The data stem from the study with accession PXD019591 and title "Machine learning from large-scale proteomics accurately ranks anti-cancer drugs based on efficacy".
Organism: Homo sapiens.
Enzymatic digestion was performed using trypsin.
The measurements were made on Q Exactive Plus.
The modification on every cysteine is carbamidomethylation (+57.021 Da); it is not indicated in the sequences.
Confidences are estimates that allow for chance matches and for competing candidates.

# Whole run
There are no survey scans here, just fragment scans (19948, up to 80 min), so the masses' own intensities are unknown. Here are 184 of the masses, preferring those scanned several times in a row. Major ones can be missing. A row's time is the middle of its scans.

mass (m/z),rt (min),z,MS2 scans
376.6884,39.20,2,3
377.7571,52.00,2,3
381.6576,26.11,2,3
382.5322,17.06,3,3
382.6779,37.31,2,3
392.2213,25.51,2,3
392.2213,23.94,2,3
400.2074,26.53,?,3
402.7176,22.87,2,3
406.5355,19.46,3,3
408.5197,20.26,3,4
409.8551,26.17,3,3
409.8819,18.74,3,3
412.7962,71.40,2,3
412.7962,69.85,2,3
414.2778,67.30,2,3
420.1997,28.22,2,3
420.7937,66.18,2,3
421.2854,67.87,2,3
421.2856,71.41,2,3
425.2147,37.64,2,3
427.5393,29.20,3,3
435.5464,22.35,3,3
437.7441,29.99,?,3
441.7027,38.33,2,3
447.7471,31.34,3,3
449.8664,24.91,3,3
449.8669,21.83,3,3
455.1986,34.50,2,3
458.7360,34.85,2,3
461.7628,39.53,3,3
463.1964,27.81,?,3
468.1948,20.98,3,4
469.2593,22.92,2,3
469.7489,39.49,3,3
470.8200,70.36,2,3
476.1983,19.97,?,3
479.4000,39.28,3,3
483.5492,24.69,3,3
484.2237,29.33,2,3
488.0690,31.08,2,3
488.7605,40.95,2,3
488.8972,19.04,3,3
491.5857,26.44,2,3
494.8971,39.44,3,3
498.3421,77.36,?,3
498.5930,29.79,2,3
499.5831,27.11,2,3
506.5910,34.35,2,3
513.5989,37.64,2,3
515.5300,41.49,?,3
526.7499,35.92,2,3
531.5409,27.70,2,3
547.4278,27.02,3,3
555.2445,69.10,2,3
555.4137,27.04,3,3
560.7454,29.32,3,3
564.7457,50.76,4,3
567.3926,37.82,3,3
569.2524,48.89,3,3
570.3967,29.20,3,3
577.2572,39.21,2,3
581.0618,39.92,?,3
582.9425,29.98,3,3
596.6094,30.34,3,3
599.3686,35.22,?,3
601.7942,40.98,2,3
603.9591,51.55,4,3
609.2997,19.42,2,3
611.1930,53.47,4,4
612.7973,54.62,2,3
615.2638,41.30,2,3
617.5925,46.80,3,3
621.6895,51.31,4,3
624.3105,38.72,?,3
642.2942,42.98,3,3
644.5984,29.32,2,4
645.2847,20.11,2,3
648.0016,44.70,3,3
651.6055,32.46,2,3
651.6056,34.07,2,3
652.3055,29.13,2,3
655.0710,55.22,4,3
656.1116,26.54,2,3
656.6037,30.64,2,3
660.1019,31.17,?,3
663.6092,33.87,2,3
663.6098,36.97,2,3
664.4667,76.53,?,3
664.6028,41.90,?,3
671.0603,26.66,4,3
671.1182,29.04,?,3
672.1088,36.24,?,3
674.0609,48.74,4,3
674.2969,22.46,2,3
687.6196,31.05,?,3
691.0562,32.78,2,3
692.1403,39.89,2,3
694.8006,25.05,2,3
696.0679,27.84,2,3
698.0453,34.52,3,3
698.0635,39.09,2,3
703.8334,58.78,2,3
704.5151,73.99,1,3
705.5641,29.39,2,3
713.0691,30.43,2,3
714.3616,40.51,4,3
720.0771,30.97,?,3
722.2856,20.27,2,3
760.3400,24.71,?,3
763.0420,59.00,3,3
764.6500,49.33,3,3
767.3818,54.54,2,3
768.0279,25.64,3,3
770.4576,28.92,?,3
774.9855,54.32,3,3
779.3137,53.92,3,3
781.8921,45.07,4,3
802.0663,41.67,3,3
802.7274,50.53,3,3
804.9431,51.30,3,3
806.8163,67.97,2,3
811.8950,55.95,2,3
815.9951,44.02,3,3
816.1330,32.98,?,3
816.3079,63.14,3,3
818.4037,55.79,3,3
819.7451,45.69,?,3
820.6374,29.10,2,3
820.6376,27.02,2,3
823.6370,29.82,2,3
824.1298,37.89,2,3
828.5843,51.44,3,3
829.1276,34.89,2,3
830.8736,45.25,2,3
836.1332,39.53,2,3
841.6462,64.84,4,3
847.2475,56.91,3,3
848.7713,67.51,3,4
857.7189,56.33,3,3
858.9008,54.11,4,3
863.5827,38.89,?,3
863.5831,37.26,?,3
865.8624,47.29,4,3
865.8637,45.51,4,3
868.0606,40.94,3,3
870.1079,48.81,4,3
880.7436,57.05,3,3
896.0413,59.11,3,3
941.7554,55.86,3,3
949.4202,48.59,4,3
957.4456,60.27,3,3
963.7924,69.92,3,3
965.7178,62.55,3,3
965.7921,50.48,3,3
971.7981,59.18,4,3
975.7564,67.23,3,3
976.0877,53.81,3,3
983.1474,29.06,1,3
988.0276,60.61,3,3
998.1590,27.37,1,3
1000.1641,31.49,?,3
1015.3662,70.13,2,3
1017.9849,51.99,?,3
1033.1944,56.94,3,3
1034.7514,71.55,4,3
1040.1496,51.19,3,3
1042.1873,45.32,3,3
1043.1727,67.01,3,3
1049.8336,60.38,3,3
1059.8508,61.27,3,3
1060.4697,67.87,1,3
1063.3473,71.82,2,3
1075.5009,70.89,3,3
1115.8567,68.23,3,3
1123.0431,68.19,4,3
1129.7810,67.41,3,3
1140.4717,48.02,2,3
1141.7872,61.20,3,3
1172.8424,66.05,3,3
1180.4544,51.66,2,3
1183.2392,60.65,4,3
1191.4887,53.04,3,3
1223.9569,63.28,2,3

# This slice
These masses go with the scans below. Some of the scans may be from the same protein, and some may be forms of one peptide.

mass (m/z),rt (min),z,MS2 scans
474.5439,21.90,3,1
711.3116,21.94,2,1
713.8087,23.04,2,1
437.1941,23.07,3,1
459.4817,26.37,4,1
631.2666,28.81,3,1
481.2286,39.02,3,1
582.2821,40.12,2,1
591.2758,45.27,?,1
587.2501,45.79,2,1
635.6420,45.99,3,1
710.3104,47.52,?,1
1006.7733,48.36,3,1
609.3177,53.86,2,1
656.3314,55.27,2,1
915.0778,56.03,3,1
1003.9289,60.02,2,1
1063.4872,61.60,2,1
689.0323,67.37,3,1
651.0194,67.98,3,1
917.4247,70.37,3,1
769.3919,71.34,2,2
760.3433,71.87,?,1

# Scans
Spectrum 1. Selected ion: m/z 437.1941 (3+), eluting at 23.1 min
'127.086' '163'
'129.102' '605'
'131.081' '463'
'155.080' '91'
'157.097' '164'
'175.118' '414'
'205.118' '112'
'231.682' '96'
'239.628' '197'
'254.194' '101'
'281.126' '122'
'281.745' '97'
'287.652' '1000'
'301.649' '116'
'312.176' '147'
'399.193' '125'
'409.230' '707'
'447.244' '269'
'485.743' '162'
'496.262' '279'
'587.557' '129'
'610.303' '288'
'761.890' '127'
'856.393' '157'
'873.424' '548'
Best hit: PSGPPS(ph)PNSPHR 0.85 / anything else 0.15
From: Serine/threonine-protein kinase MRCK beta (CDC42BPB, Q9Y5S2)
Matched peaks: 175.118 y1; 312.176 y2; 409.230 y3; 205.118 y3^2; 496.262 y4; 610.303 y5; 239.628 y4-H2O^2; 873.424 y8-H3PO4; 485.743 y9-H3PO4^2; 157.097 a2; 127.086 GP-CO internal; 155.080 GP internal

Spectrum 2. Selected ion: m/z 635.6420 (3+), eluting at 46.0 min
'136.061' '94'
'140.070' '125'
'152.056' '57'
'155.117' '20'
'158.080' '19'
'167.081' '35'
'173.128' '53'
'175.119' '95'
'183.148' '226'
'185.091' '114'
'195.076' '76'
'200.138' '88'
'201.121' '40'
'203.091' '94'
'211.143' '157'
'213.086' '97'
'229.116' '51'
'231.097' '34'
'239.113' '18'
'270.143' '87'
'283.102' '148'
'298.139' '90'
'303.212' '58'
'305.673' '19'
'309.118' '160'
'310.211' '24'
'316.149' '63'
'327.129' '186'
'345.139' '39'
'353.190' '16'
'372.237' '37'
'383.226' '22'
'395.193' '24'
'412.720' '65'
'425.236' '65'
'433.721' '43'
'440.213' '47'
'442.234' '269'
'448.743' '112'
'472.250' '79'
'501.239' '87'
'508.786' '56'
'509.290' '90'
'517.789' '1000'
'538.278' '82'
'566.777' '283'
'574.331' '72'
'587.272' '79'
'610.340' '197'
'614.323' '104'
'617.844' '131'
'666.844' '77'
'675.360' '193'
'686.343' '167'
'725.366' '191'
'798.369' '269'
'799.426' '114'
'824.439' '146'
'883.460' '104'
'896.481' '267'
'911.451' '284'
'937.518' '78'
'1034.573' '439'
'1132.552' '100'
Best hit: ETNLDSLPLVDT(ph)HSKR 0.90
From: Vimentin (VIM, P08670)
Matched peaks: 175.119 y1; 303.212 y2; 1132.552 y9; 566.777 y9^2; 231.097 b2; 345.139 b3; 372.237 y3-H2O; 509.290 y4-H2O; 610.340 y5-H3PO4; 305.673 y5-H3PO4^2; 725.366 y6-H3PO4; 824.439 y7-H3PO4; 412.720 y7-H3PO4^2; 937.518 y8-H3PO4; 1034.573 y9-H3PO4; 517.789 y9-H3PO4^2; 574.331 y10-H3PO4^2; 617.844 y11-H3PO4^2; 675.360 y12-H3PO4^2; 213.086 b2-H2O; 327.129 b3-H2O; 440.213 b4-H2O; 173.128 SL-CO internal; 183.148 LP-CO internal; 201.121 SL internal; 211.143 LP internal; 229.116 LD internal; 298.139 LDS-H2O internal; 310.211 PLV internal; 316.149 LDS internal; 353.190 HSK internal; 425.236 PLVD internal

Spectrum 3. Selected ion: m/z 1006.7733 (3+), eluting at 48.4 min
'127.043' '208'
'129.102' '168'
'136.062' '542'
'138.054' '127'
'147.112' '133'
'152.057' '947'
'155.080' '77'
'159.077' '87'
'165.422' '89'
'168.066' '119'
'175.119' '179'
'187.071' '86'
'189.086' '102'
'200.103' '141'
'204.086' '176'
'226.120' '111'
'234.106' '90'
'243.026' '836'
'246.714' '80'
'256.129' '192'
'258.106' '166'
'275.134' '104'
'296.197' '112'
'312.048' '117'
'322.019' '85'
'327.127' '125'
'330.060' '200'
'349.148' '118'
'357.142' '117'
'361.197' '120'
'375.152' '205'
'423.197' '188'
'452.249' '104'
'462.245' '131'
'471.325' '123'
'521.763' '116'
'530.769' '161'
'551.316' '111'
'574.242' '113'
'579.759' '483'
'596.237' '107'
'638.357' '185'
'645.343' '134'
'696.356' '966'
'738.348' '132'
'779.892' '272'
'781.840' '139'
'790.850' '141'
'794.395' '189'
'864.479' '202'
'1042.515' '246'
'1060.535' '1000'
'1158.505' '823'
Best hit: TSADAQEPASPVVSPQQS(ph)PPTS(ph)PHTWR 0.50 / TSADAQEPAS(ph)PVVSPQQSPPTS(ph)PHTWR 0.20 / TSADAQEPASPVVS(ph)PQQSPPTS(ph)PHTWR 0.10 / TSADAQEPASPVVSPQQS(ph)PPT(ph)SPHTWR 0.05 / anything else 0.15
The peaks do not settle the modification site.
From: RalBP1-associated Eps domain-containing protein 1 (REPS1, Q96D71)
Matched peaks (best match): 175.119 y1; 361.197 y2; 462.245 y3; 696.356 y5; 1158.505 y9; 579.759 y9^2; 189.086 b2; 375.152 b4; 574.242 b6; 1060.535 y9-H3PO4; 530.769 y9-H3PO4^2; 790.850 y13-H3PO4^2; 357.142 b4-H2O; 256.129 PAS internal; 258.106 ADA internal; 296.197 PVV internal; 452.249 PASPV internal; 551.316 PASPVV internal

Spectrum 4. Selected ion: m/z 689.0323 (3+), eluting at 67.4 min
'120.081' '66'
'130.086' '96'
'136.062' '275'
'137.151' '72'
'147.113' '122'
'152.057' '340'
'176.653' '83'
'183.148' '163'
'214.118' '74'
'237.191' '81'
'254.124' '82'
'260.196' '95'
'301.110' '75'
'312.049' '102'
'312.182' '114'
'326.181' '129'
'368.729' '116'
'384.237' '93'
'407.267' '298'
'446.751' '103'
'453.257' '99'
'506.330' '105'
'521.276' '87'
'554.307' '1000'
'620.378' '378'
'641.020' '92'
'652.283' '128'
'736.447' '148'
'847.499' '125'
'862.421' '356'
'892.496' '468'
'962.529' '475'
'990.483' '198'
Best hit: NRLS(ph)TPIAGLDNINVFLK 0.60 / NRLST(ph)PIAGLDNINVFLK 0.40
The peaks do not settle the modification site.
From: LIM domain only protein 7 (LMO7, Q8WWI1)
Matched peaks (best match): 147.113 y1; 260.196 y2; 407.267 y3; 506.330 y4; 620.378 y5; 847.499 y7; 962.529 y8; 384.237 b3; 652.283 b5; 862.421 b7; 990.483 b9; 130.086 y1-NH3; 254.124 b2-NH3; 453.257 b4-H3PO4; 554.307 b5-H3PO4; 326.181 b6-H3PO4^2; 892.496 b9-H3PO4; 446.751 b9-H3PO4^2; 214.118 NV internal; 120.081 Imm-F

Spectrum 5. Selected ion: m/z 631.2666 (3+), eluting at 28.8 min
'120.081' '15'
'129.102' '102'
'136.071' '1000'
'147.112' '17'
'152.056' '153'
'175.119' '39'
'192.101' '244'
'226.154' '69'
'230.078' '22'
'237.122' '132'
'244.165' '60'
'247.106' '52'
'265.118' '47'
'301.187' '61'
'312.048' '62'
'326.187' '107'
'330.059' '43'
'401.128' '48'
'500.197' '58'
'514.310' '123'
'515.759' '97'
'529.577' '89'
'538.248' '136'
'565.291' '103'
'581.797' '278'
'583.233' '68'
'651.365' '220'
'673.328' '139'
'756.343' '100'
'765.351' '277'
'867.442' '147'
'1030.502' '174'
Best hit: YTS(ph)DSEVYTDHGRPGK 0.95
From: Isoform 2 of Golgi-specific brefeldin A-resistance guanine nucleotide exchange factor 1 (GBF1, Q92538-2) (or a close relative)
Matched peaks: 147.112 y1; 301.187 y3; 514.310 y5; 651.365 y6; 326.187 y6^2; 867.442 y8; 1030.502 y9; 515.759 y9^2; 565.291 y10^2; 673.328 y12^2; 265.118 b2; 129.102 y1-H2O; 765.351 y14-H3PO4^2; 247.106 b2-H2O; 237.122 a2

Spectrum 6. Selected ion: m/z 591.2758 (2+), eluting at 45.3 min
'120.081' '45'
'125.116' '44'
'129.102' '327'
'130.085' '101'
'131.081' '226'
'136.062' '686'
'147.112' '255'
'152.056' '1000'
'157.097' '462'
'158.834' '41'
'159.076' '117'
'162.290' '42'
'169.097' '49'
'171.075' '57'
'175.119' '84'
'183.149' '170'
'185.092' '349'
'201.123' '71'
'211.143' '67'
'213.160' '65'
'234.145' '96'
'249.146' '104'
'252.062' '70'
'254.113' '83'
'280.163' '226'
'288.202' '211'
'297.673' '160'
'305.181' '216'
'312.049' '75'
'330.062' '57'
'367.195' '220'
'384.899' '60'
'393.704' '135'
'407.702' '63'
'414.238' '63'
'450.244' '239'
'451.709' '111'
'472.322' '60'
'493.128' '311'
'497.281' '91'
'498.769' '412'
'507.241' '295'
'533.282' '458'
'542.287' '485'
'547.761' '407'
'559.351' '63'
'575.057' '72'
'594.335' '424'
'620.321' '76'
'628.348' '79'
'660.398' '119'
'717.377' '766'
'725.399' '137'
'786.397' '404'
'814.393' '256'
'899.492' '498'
Best hit: SPIS(ph)PLSDASK 0.99
From: AF4/FMR2 family member 3 (AFF3, P51826)
Matched peaks: 147.112 y1; 234.145 y2; 305.181 y3; 507.241 y5; 620.321 y6; 717.377 y7; 547.761 y10^2; 185.092 b2; 129.102 y1-H2O; 130.085 y1-NH3; 786.397 y8-H3PO4; 393.704 y8-H3PO4^2; 899.492 y9-H3PO4; 450.244 y9-H3PO4^2; 498.769 y10-H3PO4^2; 280.163 b3-H2O; 367.195 b4-H3PO4; 157.097 a2; 542.287 prec-H3PO4^2; 131.081 AS-CO internal; 159.076 AS internal; 183.149 PI-CO internal; 201.123 LS internal; 211.143 PI internal

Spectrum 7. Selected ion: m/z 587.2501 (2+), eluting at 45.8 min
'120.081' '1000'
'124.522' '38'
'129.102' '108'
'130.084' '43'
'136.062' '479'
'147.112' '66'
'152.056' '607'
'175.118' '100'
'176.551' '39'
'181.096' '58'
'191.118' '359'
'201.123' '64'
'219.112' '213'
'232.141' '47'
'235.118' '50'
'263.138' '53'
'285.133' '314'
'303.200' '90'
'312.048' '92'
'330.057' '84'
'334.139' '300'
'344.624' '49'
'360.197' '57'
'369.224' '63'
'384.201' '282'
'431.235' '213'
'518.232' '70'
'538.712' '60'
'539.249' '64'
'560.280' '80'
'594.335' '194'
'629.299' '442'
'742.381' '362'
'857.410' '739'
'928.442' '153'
Best hit: FADLS(ph)EAANR 0.99
From: Vimentin (VIM, P08670)
Matched peaks: 175.118 y1; 360.197 y3; 431.235 y4; 560.280 y5; 219.112 b2; 334.139 b3; 629.299 y6-H3PO4; 742.381 y7-H3PO4; 857.410 y8-H3PO4; 928.442 y9-H3PO4; 191.118 a2; 120.081 Imm-F

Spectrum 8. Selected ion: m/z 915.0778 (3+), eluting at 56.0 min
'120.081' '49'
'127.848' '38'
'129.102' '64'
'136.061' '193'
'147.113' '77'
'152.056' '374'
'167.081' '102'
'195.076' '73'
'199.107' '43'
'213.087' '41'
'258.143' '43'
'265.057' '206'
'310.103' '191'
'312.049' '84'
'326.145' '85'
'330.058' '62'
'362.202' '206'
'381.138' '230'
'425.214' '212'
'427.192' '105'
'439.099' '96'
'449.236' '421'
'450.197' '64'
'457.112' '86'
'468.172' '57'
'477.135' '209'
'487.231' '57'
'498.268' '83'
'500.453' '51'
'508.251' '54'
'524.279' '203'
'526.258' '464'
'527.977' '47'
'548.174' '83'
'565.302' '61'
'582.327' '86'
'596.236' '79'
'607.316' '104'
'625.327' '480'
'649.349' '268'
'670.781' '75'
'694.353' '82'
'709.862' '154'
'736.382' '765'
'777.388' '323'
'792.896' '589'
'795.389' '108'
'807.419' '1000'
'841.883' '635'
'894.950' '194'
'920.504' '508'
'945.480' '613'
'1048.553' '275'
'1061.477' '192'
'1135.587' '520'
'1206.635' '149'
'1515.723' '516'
Best hit: TPNNVVST(ph)PAPS(ph)PDASQLASSLSSQK 0.80 / TPNNVVS(ph)TPAPS(ph)PDASQLASSLSSQK 0.15
The peaks do not settle the modification site.
From: LIM domain only protein 7 (LMO7, Q8WWI1)
Matched peaks (best match): 147.113 y1; 362.202 y3; 449.236 y4; 649.349 y6; 736.382 y7; 807.419 y8; 920.504 y9; 1048.553 y10; 1135.587 y11; 1206.635 y12; 709.862 y14^2; 841.883 y16^2; 199.107 b2; 427.192 b4; 526.258 b5; 625.327 b6; 1061.477 b10; 129.102 y1-H2O; 258.143 y2-NH3; 792.896 y16-H3PO4^2; 508.251 b5-H2O; 607.316 b6-H2O; 694.353 b7-H2O; 795.389 b8-H3PO4; 498.268 a5; 213.087 PD internal; 265.057 PS(ph) internal; 326.145 PNN internal; 425.214 PNNV internal; 477.135 PS(ph)PD internal; 524.279 PNNVV internal; 548.174 PS(ph)PDA internal

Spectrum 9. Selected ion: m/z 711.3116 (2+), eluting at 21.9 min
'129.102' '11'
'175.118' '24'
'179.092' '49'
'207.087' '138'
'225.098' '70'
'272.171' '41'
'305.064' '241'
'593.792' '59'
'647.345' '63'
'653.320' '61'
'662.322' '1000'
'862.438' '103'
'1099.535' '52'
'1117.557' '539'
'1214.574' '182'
Best hit: HS(ph)PSASQSGSQLR 0.90
From: LIM domain only protein 7 (LMO7, Q8WWI1)
Matched peaks: 175.118 y1; 647.345 y6; 862.438 y8; 1117.557 y11; 305.064 b2; 593.792 y12-H3PO4^2; 207.087 b2-H3PO4; 662.322 prec-H3PO4^2

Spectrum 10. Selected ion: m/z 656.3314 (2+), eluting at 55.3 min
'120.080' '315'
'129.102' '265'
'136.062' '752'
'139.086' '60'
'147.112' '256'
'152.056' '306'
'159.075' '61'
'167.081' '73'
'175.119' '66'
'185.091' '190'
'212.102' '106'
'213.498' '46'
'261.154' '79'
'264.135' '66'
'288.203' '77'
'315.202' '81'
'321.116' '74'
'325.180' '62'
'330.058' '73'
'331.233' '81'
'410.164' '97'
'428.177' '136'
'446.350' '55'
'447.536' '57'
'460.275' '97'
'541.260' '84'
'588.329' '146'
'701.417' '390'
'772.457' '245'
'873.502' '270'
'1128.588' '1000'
Best hit: IS(ph)GTTALQEALK 0.85 / ISGT(ph)TALQEALK 0.15
The peaks do not settle the modification site.
From: CAP-Gly domain-containing linker protein 1 (CLIP1, P30622) (or a close relative)
Matched peaks (best match): 147.112 y1; 331.233 y3; 460.275 y4; 588.329 y5; 701.417 y6; 772.457 y7; 873.502 y8; 129.102 y1-H2O

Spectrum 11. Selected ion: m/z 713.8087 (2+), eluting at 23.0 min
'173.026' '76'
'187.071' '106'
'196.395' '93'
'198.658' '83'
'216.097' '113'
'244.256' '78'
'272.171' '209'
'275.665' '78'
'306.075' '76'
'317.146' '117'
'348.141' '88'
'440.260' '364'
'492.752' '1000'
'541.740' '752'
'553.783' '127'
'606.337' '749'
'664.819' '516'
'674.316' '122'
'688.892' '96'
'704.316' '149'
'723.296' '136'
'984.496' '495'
Best hit: SAGEPGSHPS(ph)PAPR 0.90
From: FERM, ARHGEF and pleckstrin domain-containing protein 1 (FARP1, Q9Y4F1)
Matched peaks: 272.171 y2; 440.260 y4; 704.316 y6; 541.740 y10^2; 216.097 b3; 723.296 b8; 606.337 y6-H3PO4; 984.496 y10-H3PO4; 492.752 y10-H3PO4^2; 664.819 prec-H3PO4^2; 187.071 GE internal

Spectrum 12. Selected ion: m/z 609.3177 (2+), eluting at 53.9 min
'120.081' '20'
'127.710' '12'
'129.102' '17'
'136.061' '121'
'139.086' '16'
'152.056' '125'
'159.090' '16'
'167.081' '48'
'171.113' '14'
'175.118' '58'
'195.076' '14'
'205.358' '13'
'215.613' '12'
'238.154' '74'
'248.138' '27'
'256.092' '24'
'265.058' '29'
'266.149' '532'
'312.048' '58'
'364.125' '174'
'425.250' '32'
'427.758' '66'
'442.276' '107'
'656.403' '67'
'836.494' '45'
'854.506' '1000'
Best hit: S(ph)PVPTTLPGLR 0.99
From: Tensin-2 (TNS2, Q63HR2)
Matched peaks: 175.118 y1; 442.276 y4; 656.403 y6; 854.506 y8; 427.758 y8^2; 265.058 b2; 364.125 b3; 425.250 y4-NH3; 836.494 y8-H2O; 167.081 b2-H3PO4; 266.149 b3-H3PO4; 171.113 GL internal

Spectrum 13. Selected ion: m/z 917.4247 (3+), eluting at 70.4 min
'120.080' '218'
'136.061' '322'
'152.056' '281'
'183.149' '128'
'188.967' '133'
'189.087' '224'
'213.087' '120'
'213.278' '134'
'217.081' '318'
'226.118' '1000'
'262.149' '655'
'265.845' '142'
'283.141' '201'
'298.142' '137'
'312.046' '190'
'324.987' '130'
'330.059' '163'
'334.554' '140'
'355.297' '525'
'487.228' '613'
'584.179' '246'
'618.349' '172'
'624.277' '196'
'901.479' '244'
Best hit: SESGGLGVSMVEYVLSSS(ph)PADKLDSR 0.30 / SESGGLGVSMVEYVLS(ph)SSPADKLDSR 0.10 / SESGGLGVSMVEYVLSS(ph)SPADKLDSR 0.10 / anything else 0.50
The peaks do not settle the modification site.
From: Pumilio homolog 2 (PUM2, Q8TB72), if the peptide is right
Matched peaks (best match): 262.149 y2; 618.349 y5; 901.479 y8; 217.081 b2; 189.087 a2

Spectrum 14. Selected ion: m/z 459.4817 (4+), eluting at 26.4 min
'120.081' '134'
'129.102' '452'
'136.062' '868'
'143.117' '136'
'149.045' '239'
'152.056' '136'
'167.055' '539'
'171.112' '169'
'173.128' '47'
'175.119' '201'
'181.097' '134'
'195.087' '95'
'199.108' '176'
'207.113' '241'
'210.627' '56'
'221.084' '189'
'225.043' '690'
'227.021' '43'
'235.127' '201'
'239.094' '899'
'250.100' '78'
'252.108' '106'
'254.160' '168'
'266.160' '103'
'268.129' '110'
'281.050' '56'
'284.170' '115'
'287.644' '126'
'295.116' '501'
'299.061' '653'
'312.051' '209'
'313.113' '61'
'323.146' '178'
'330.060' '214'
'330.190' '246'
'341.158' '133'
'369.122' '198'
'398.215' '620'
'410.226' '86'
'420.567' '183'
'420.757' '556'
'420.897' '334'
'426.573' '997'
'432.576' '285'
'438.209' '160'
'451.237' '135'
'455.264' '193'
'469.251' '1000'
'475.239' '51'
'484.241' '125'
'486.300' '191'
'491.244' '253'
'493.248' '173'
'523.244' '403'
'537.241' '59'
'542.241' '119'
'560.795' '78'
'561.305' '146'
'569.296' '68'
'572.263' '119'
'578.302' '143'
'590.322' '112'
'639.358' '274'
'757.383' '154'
Best hit: KSSS(ph)EAKPTSLGLAGGHK 0.25 / KSS(ph)SEAKPTSLGLAGGHK 0.20 / KSSSEAKPT(ph)SLGLAGGHK 0.15 / KSSSEAKPTS(ph)LGLAGGHK 0.15 / anything else 0.25
The peaks do not settle the modification site.
From: Protein capicua homolog (CIC, Q96RK0), if the peptide is right
Matched peaks (best match): 284.170 y2; 398.215 y4; 469.251 y5; 235.127 y5^2; 639.358 y7; 542.241 b10^2; 129.102 y1-H2O; 266.160 y2-H2O; 199.108 b2-NH3; 572.263 b6-H3PO4; 493.248 b10-H3PO4^2; 578.302 b12-H3PO4^2

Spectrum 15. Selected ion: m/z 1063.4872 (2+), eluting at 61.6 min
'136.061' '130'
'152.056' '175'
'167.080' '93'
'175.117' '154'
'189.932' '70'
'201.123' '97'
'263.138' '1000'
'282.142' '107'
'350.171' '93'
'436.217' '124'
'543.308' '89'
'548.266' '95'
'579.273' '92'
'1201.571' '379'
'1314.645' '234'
Best hit: EVAATEEDVTRLPS(ph)PTSPF 0.80 / EVAATEEDVTRLPSPTS(ph)PF 0.05
The peaks do not settle the modification site.
From: LIM domain only protein 7 (LMO7, Q8WWI1)
Matched peaks (best match): 263.138 y2; 350.171 y3; 548.266 y5; 1201.571 b11; 1314.645 b12; 282.142 b3-H2O; 201.123 a2

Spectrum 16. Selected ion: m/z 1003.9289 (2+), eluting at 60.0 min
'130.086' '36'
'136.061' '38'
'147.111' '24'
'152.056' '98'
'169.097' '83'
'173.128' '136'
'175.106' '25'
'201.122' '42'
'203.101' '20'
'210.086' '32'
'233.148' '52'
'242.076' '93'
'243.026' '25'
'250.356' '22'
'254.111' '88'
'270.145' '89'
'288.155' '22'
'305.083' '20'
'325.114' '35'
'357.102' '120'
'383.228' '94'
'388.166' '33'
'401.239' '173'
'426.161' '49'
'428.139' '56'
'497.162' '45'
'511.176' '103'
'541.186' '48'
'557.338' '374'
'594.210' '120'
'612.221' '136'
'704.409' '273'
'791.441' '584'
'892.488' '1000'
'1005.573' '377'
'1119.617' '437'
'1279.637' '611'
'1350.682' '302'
Best hit: TTS(ph)GDDACNLTSFRPATL 0.90 / TT(ph)SGDDACNLTSFRPATL 0.05
The peaks do not settle the modification site.
From: Dedicator of cytokinesis protein 7 (DOCK7, Q96N67)
Matched peaks (best match): 233.148 y2; 401.239 y4; 557.338 y5; 704.409 y6; 791.441 y7; 892.488 y8; 1005.573 y9; 1119.617 y10; 1279.637 y11; 1350.682 y12; 203.101 b2; 383.228 y4-H2O; 175.106 a2; 169.097 PA internal; 270.145 PAT internal; 388.166 CNL internal

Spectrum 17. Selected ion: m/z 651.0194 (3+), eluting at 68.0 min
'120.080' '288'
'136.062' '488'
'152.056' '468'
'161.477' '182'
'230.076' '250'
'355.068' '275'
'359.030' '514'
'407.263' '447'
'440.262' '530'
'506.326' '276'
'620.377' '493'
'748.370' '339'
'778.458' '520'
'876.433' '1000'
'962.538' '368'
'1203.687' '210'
Best hit: RLST(ph)PIAGLDNINVFLK 0.60 / RLS(ph)TPIAGLDNINVFLK 0.25
The peaks do not settle the modification site.
From: LIM domain only protein 7 (LMO7, Q8WWI1)
Matched peaks (best match): 407.263 y3; 506.326 y4; 620.377 y5; 962.538 y8; 1203.687 y11; 748.370 b6; 876.433 b8; 440.262 b4-H3PO4; 778.458 b8-H3PO4; 230.076 DN internal; 120.080 Imm-F

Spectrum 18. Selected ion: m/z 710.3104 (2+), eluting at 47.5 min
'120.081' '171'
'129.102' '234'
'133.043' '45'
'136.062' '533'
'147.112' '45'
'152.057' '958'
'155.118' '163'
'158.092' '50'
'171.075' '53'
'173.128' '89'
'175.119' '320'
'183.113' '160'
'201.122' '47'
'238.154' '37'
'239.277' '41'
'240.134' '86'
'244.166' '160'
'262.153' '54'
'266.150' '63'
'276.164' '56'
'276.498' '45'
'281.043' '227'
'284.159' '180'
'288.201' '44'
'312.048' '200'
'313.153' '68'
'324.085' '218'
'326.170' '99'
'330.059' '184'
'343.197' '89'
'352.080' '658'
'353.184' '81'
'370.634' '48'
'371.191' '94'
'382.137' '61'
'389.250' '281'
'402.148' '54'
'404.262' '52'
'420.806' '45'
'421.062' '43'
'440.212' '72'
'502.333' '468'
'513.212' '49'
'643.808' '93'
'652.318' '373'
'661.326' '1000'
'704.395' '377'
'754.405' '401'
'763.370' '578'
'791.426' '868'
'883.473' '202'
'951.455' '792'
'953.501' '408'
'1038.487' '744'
Best hit: S(ph)LTSCSSDITLR 0.90 / SLT(ph)SCSSDITLR 0.10
The peaks do not settle the modification site.
From: LIM domain only protein 7 (LMO7, Q8WWI1)
Matched peaks (best match): 175.119 y1; 288.201 y2; 389.250 y3; 502.333 y4; 704.395 y6; 791.426 y7; 951.455 y8; 1038.487 y9; 382.137 b3; 158.092 y1-NH3; 183.113 b2-H3PO4; 284.159 b3-H3PO4; 371.191 b4-H3PO4; 661.326 prec-H3PO4^2; 133.043 Imm-C(cam)

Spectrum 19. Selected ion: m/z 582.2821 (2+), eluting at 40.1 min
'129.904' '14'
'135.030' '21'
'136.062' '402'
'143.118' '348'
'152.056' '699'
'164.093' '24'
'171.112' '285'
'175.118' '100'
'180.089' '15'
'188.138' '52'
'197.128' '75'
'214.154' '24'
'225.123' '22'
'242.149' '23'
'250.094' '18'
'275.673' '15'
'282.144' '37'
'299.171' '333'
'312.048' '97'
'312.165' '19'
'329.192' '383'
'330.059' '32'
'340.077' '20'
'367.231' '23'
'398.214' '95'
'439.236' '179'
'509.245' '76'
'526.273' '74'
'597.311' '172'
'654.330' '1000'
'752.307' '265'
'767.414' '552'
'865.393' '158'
Best hit: GLQLGAQS(ph)PGR 0.99
From: Zinc finger protein 687 (ZNF687, Q8N1G0)
Matched peaks: 175.118 y1; 329.192 y3; 752.307 y7; 865.393 y8; 171.112 b2; 299.171 b3; 312.165 y3-NH3; 398.214 y4-H3PO4; 526.273 y5-H3PO4; 597.311 y6-H3PO4; 654.330 y7-H3PO4; 767.414 y8-H3PO4; 282.144 b3-NH3; 143.118 a2; 214.154 LQ-CO internal; 242.149 LQ internal

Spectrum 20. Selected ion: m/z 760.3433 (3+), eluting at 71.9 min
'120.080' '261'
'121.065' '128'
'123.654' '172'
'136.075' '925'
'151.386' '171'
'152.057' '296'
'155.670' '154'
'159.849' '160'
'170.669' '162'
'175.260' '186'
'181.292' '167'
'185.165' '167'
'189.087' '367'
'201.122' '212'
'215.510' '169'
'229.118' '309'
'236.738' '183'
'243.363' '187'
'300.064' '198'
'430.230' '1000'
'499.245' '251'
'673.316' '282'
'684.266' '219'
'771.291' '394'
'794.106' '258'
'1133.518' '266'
Best hit: SESGGLGVSMVEYVLSSS(ph)PADK 0.55 / anything else 0.45
From: Pumilio homolog 2 (PUM2, Q8TB72), if the peptide is right
Matched peaks: 430.230 y4; 684.266 y6; 771.291 y7; 1133.518 b12; 499.245 y5-H3PO4; 673.316 y7-H3PO4; 189.087 a2; 201.122 LS internal; 229.118 VE internal; 136.075 Imm-Y

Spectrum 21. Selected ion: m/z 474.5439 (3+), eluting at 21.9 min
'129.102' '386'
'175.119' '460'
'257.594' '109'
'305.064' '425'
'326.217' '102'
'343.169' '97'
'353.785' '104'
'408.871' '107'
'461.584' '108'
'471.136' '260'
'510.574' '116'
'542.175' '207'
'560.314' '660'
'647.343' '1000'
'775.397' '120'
The same neutral mass as scan 9, in a different charge state and at about the same time. Recurring here: that scan's b2, y1 and y6.
Best hit: HS(ph)PSASQSGSQLR 0.90
From: LIM domain only protein 7 (LMO7, Q8WWI1)
Matched peaks: 175.119 y1; 560.314 y5; 647.343 y6; 775.397 y7; 305.064 b2; 471.136 b4-H2O; 542.175 b5-H2O

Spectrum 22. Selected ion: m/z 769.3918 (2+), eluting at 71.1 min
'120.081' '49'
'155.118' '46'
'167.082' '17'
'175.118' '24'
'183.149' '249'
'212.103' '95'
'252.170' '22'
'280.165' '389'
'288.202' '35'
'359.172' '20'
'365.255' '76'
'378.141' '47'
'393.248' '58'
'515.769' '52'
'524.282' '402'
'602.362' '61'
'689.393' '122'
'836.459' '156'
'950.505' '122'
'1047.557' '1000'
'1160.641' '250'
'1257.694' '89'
Best hit: S(ph)LPLPNFSSLNLR 0.99
From: Vimentin (VIM, P08670)
Matched peaks: 175.118 y1; 288.202 y2; 602.362 y5; 689.393 y6; 836.459 y7; 950.505 y8; 1047.557 y9; 524.282 y9^2; 1160.641 y10; 1257.694 y11; 378.141 b3; 515.769 y9-NH3^2; 280.165 b3-H3PO4; 393.248 b4-H3PO4; 212.103 PN internal; 359.172 PNF internal; 120.081 Imm-F

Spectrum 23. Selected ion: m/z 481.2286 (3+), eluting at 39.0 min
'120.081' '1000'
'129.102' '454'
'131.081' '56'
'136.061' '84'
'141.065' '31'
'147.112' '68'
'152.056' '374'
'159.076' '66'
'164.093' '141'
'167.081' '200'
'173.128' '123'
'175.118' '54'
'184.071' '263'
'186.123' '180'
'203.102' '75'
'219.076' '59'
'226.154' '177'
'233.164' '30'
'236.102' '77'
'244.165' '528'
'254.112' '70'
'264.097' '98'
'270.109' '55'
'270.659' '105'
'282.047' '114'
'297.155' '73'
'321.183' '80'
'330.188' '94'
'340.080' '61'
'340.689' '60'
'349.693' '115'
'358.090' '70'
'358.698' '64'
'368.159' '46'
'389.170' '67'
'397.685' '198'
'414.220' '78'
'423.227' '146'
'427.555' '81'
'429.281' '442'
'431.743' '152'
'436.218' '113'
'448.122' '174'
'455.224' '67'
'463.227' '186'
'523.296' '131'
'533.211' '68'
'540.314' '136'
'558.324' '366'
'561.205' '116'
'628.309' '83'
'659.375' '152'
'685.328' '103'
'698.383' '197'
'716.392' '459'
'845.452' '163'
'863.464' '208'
Best hit: NS(ph)PSLFGTEGKPK 0.95
From: SH3 domain-containing kinase-binding protein 1 (SH3KBP1, Q96B97)
Matched peaks: 147.112 y1; 244.165 y2; 429.281 y4; 558.324 y5; 659.375 y6; 330.188 y6^2; 716.392 y7; 358.698 y7^2; 863.464 y8; 282.047 b2; 129.102 y1-H2O; 226.154 y2-H2O; 540.314 y5-H2O; 270.659 y5-H2O^2; 321.183 y6-H2O^2; 698.383 y7-H2O; 349.693 y7-H2O^2; 845.452 y8-H2O; 423.227 y8-H2O^2; 184.071 b2-H3PO4; 368.159 b4-H3PO4; 448.122 b4-H2O; 561.205 b5-H2O; 628.309 b6-H3PO4; 685.328 b7-H3PO4; 131.081 GT-CO internal; 141.065 GT-H2O internal; 159.076 GT internal; 186.123 GK internal; 120.081 Imm-F

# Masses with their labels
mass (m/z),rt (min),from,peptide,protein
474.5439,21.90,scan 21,HS(ph)PSASQSGSQLR,LMO7
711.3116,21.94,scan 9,HS(ph)PSASQSGSQLR,LMO7
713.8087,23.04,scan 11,SAGEPGSHPS(ph)PAPR,FARP1
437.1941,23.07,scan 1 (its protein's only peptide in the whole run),PSGPPS(ph)PNSPHR,CDC42BPB (rests on one peptide)
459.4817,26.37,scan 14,KSSS(ph)EAKPTSLGLAGGHK (only a guess),"CIC, if the peptide is right"
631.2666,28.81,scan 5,YTS(ph)DSEVYTDHGRPGK,GBF1 (or a close relative)
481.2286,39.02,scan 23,NS(ph)PSLFGTEGKPK,SH3KBP1
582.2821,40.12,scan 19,GLQLGAQS(ph)PGR,ZNF687
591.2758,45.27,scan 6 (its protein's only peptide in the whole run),SPIS(ph)PLSDASK,AFF3 (rests on one peptide)
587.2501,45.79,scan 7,FADLS(ph)EAANR,VIM
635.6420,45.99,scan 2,ETNLDSLPLVDT(ph)HSKR,VIM
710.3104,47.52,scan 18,S(ph)LTSCSSDITLR (site uncertain),LMO7
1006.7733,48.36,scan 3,TSADAQEPASPVVSPQQS(ph)PPTS(ph)PHTWR (site uncertain),REPS1
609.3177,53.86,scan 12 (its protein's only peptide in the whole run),S(ph)PVPTTLPGLR,TNS2 (rests on one peptide)
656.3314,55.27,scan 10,IS(ph)GTTALQEALK (site uncertain),CLIP1 (or a close relative)
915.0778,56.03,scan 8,TPNNVVST(ph)PAPS(ph)PDASQLASSLSSQK (site uncertain),LMO7
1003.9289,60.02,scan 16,TTS(ph)GDDACNLTSFRPATL (site uncertain),DOCK7
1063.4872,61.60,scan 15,EVAATEEDVTRLPS(ph)PTSPF (site uncertain),LMO7
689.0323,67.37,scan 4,NRLS(ph)TPIAGLDNINVFLK (site uncertain),LMO7
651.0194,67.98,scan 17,RLST(ph)PIAGLDNINVFLK (site uncertain),LMO7
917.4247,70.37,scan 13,SESGGLGVSMVEYVLSSS(ph)PADKLDSR (only a guess),"PUM2, if the peptide is right"
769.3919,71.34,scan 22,S(ph)LPLPNFSSLNLR,VIM
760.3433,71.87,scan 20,SESGGLGVSMVEYVLSSS(ph)PADK (uncertain),"PUM2, if the peptide is right"

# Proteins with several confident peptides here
- Scans 2, 7 and 22: 3 peptides of Vimentin (VIM, P08670). These scans cover residues 295-304 and 412-440 of its 466 residues.
- Scans 4, 8, 9, 15, 17, 18 and 21: 6 peptides of LIM domain only protein 7 (LMO7, Q8WWI1). These scans cover residues 113-130, 257-268, 949-993 and 1592-1604 of its 1683 residues.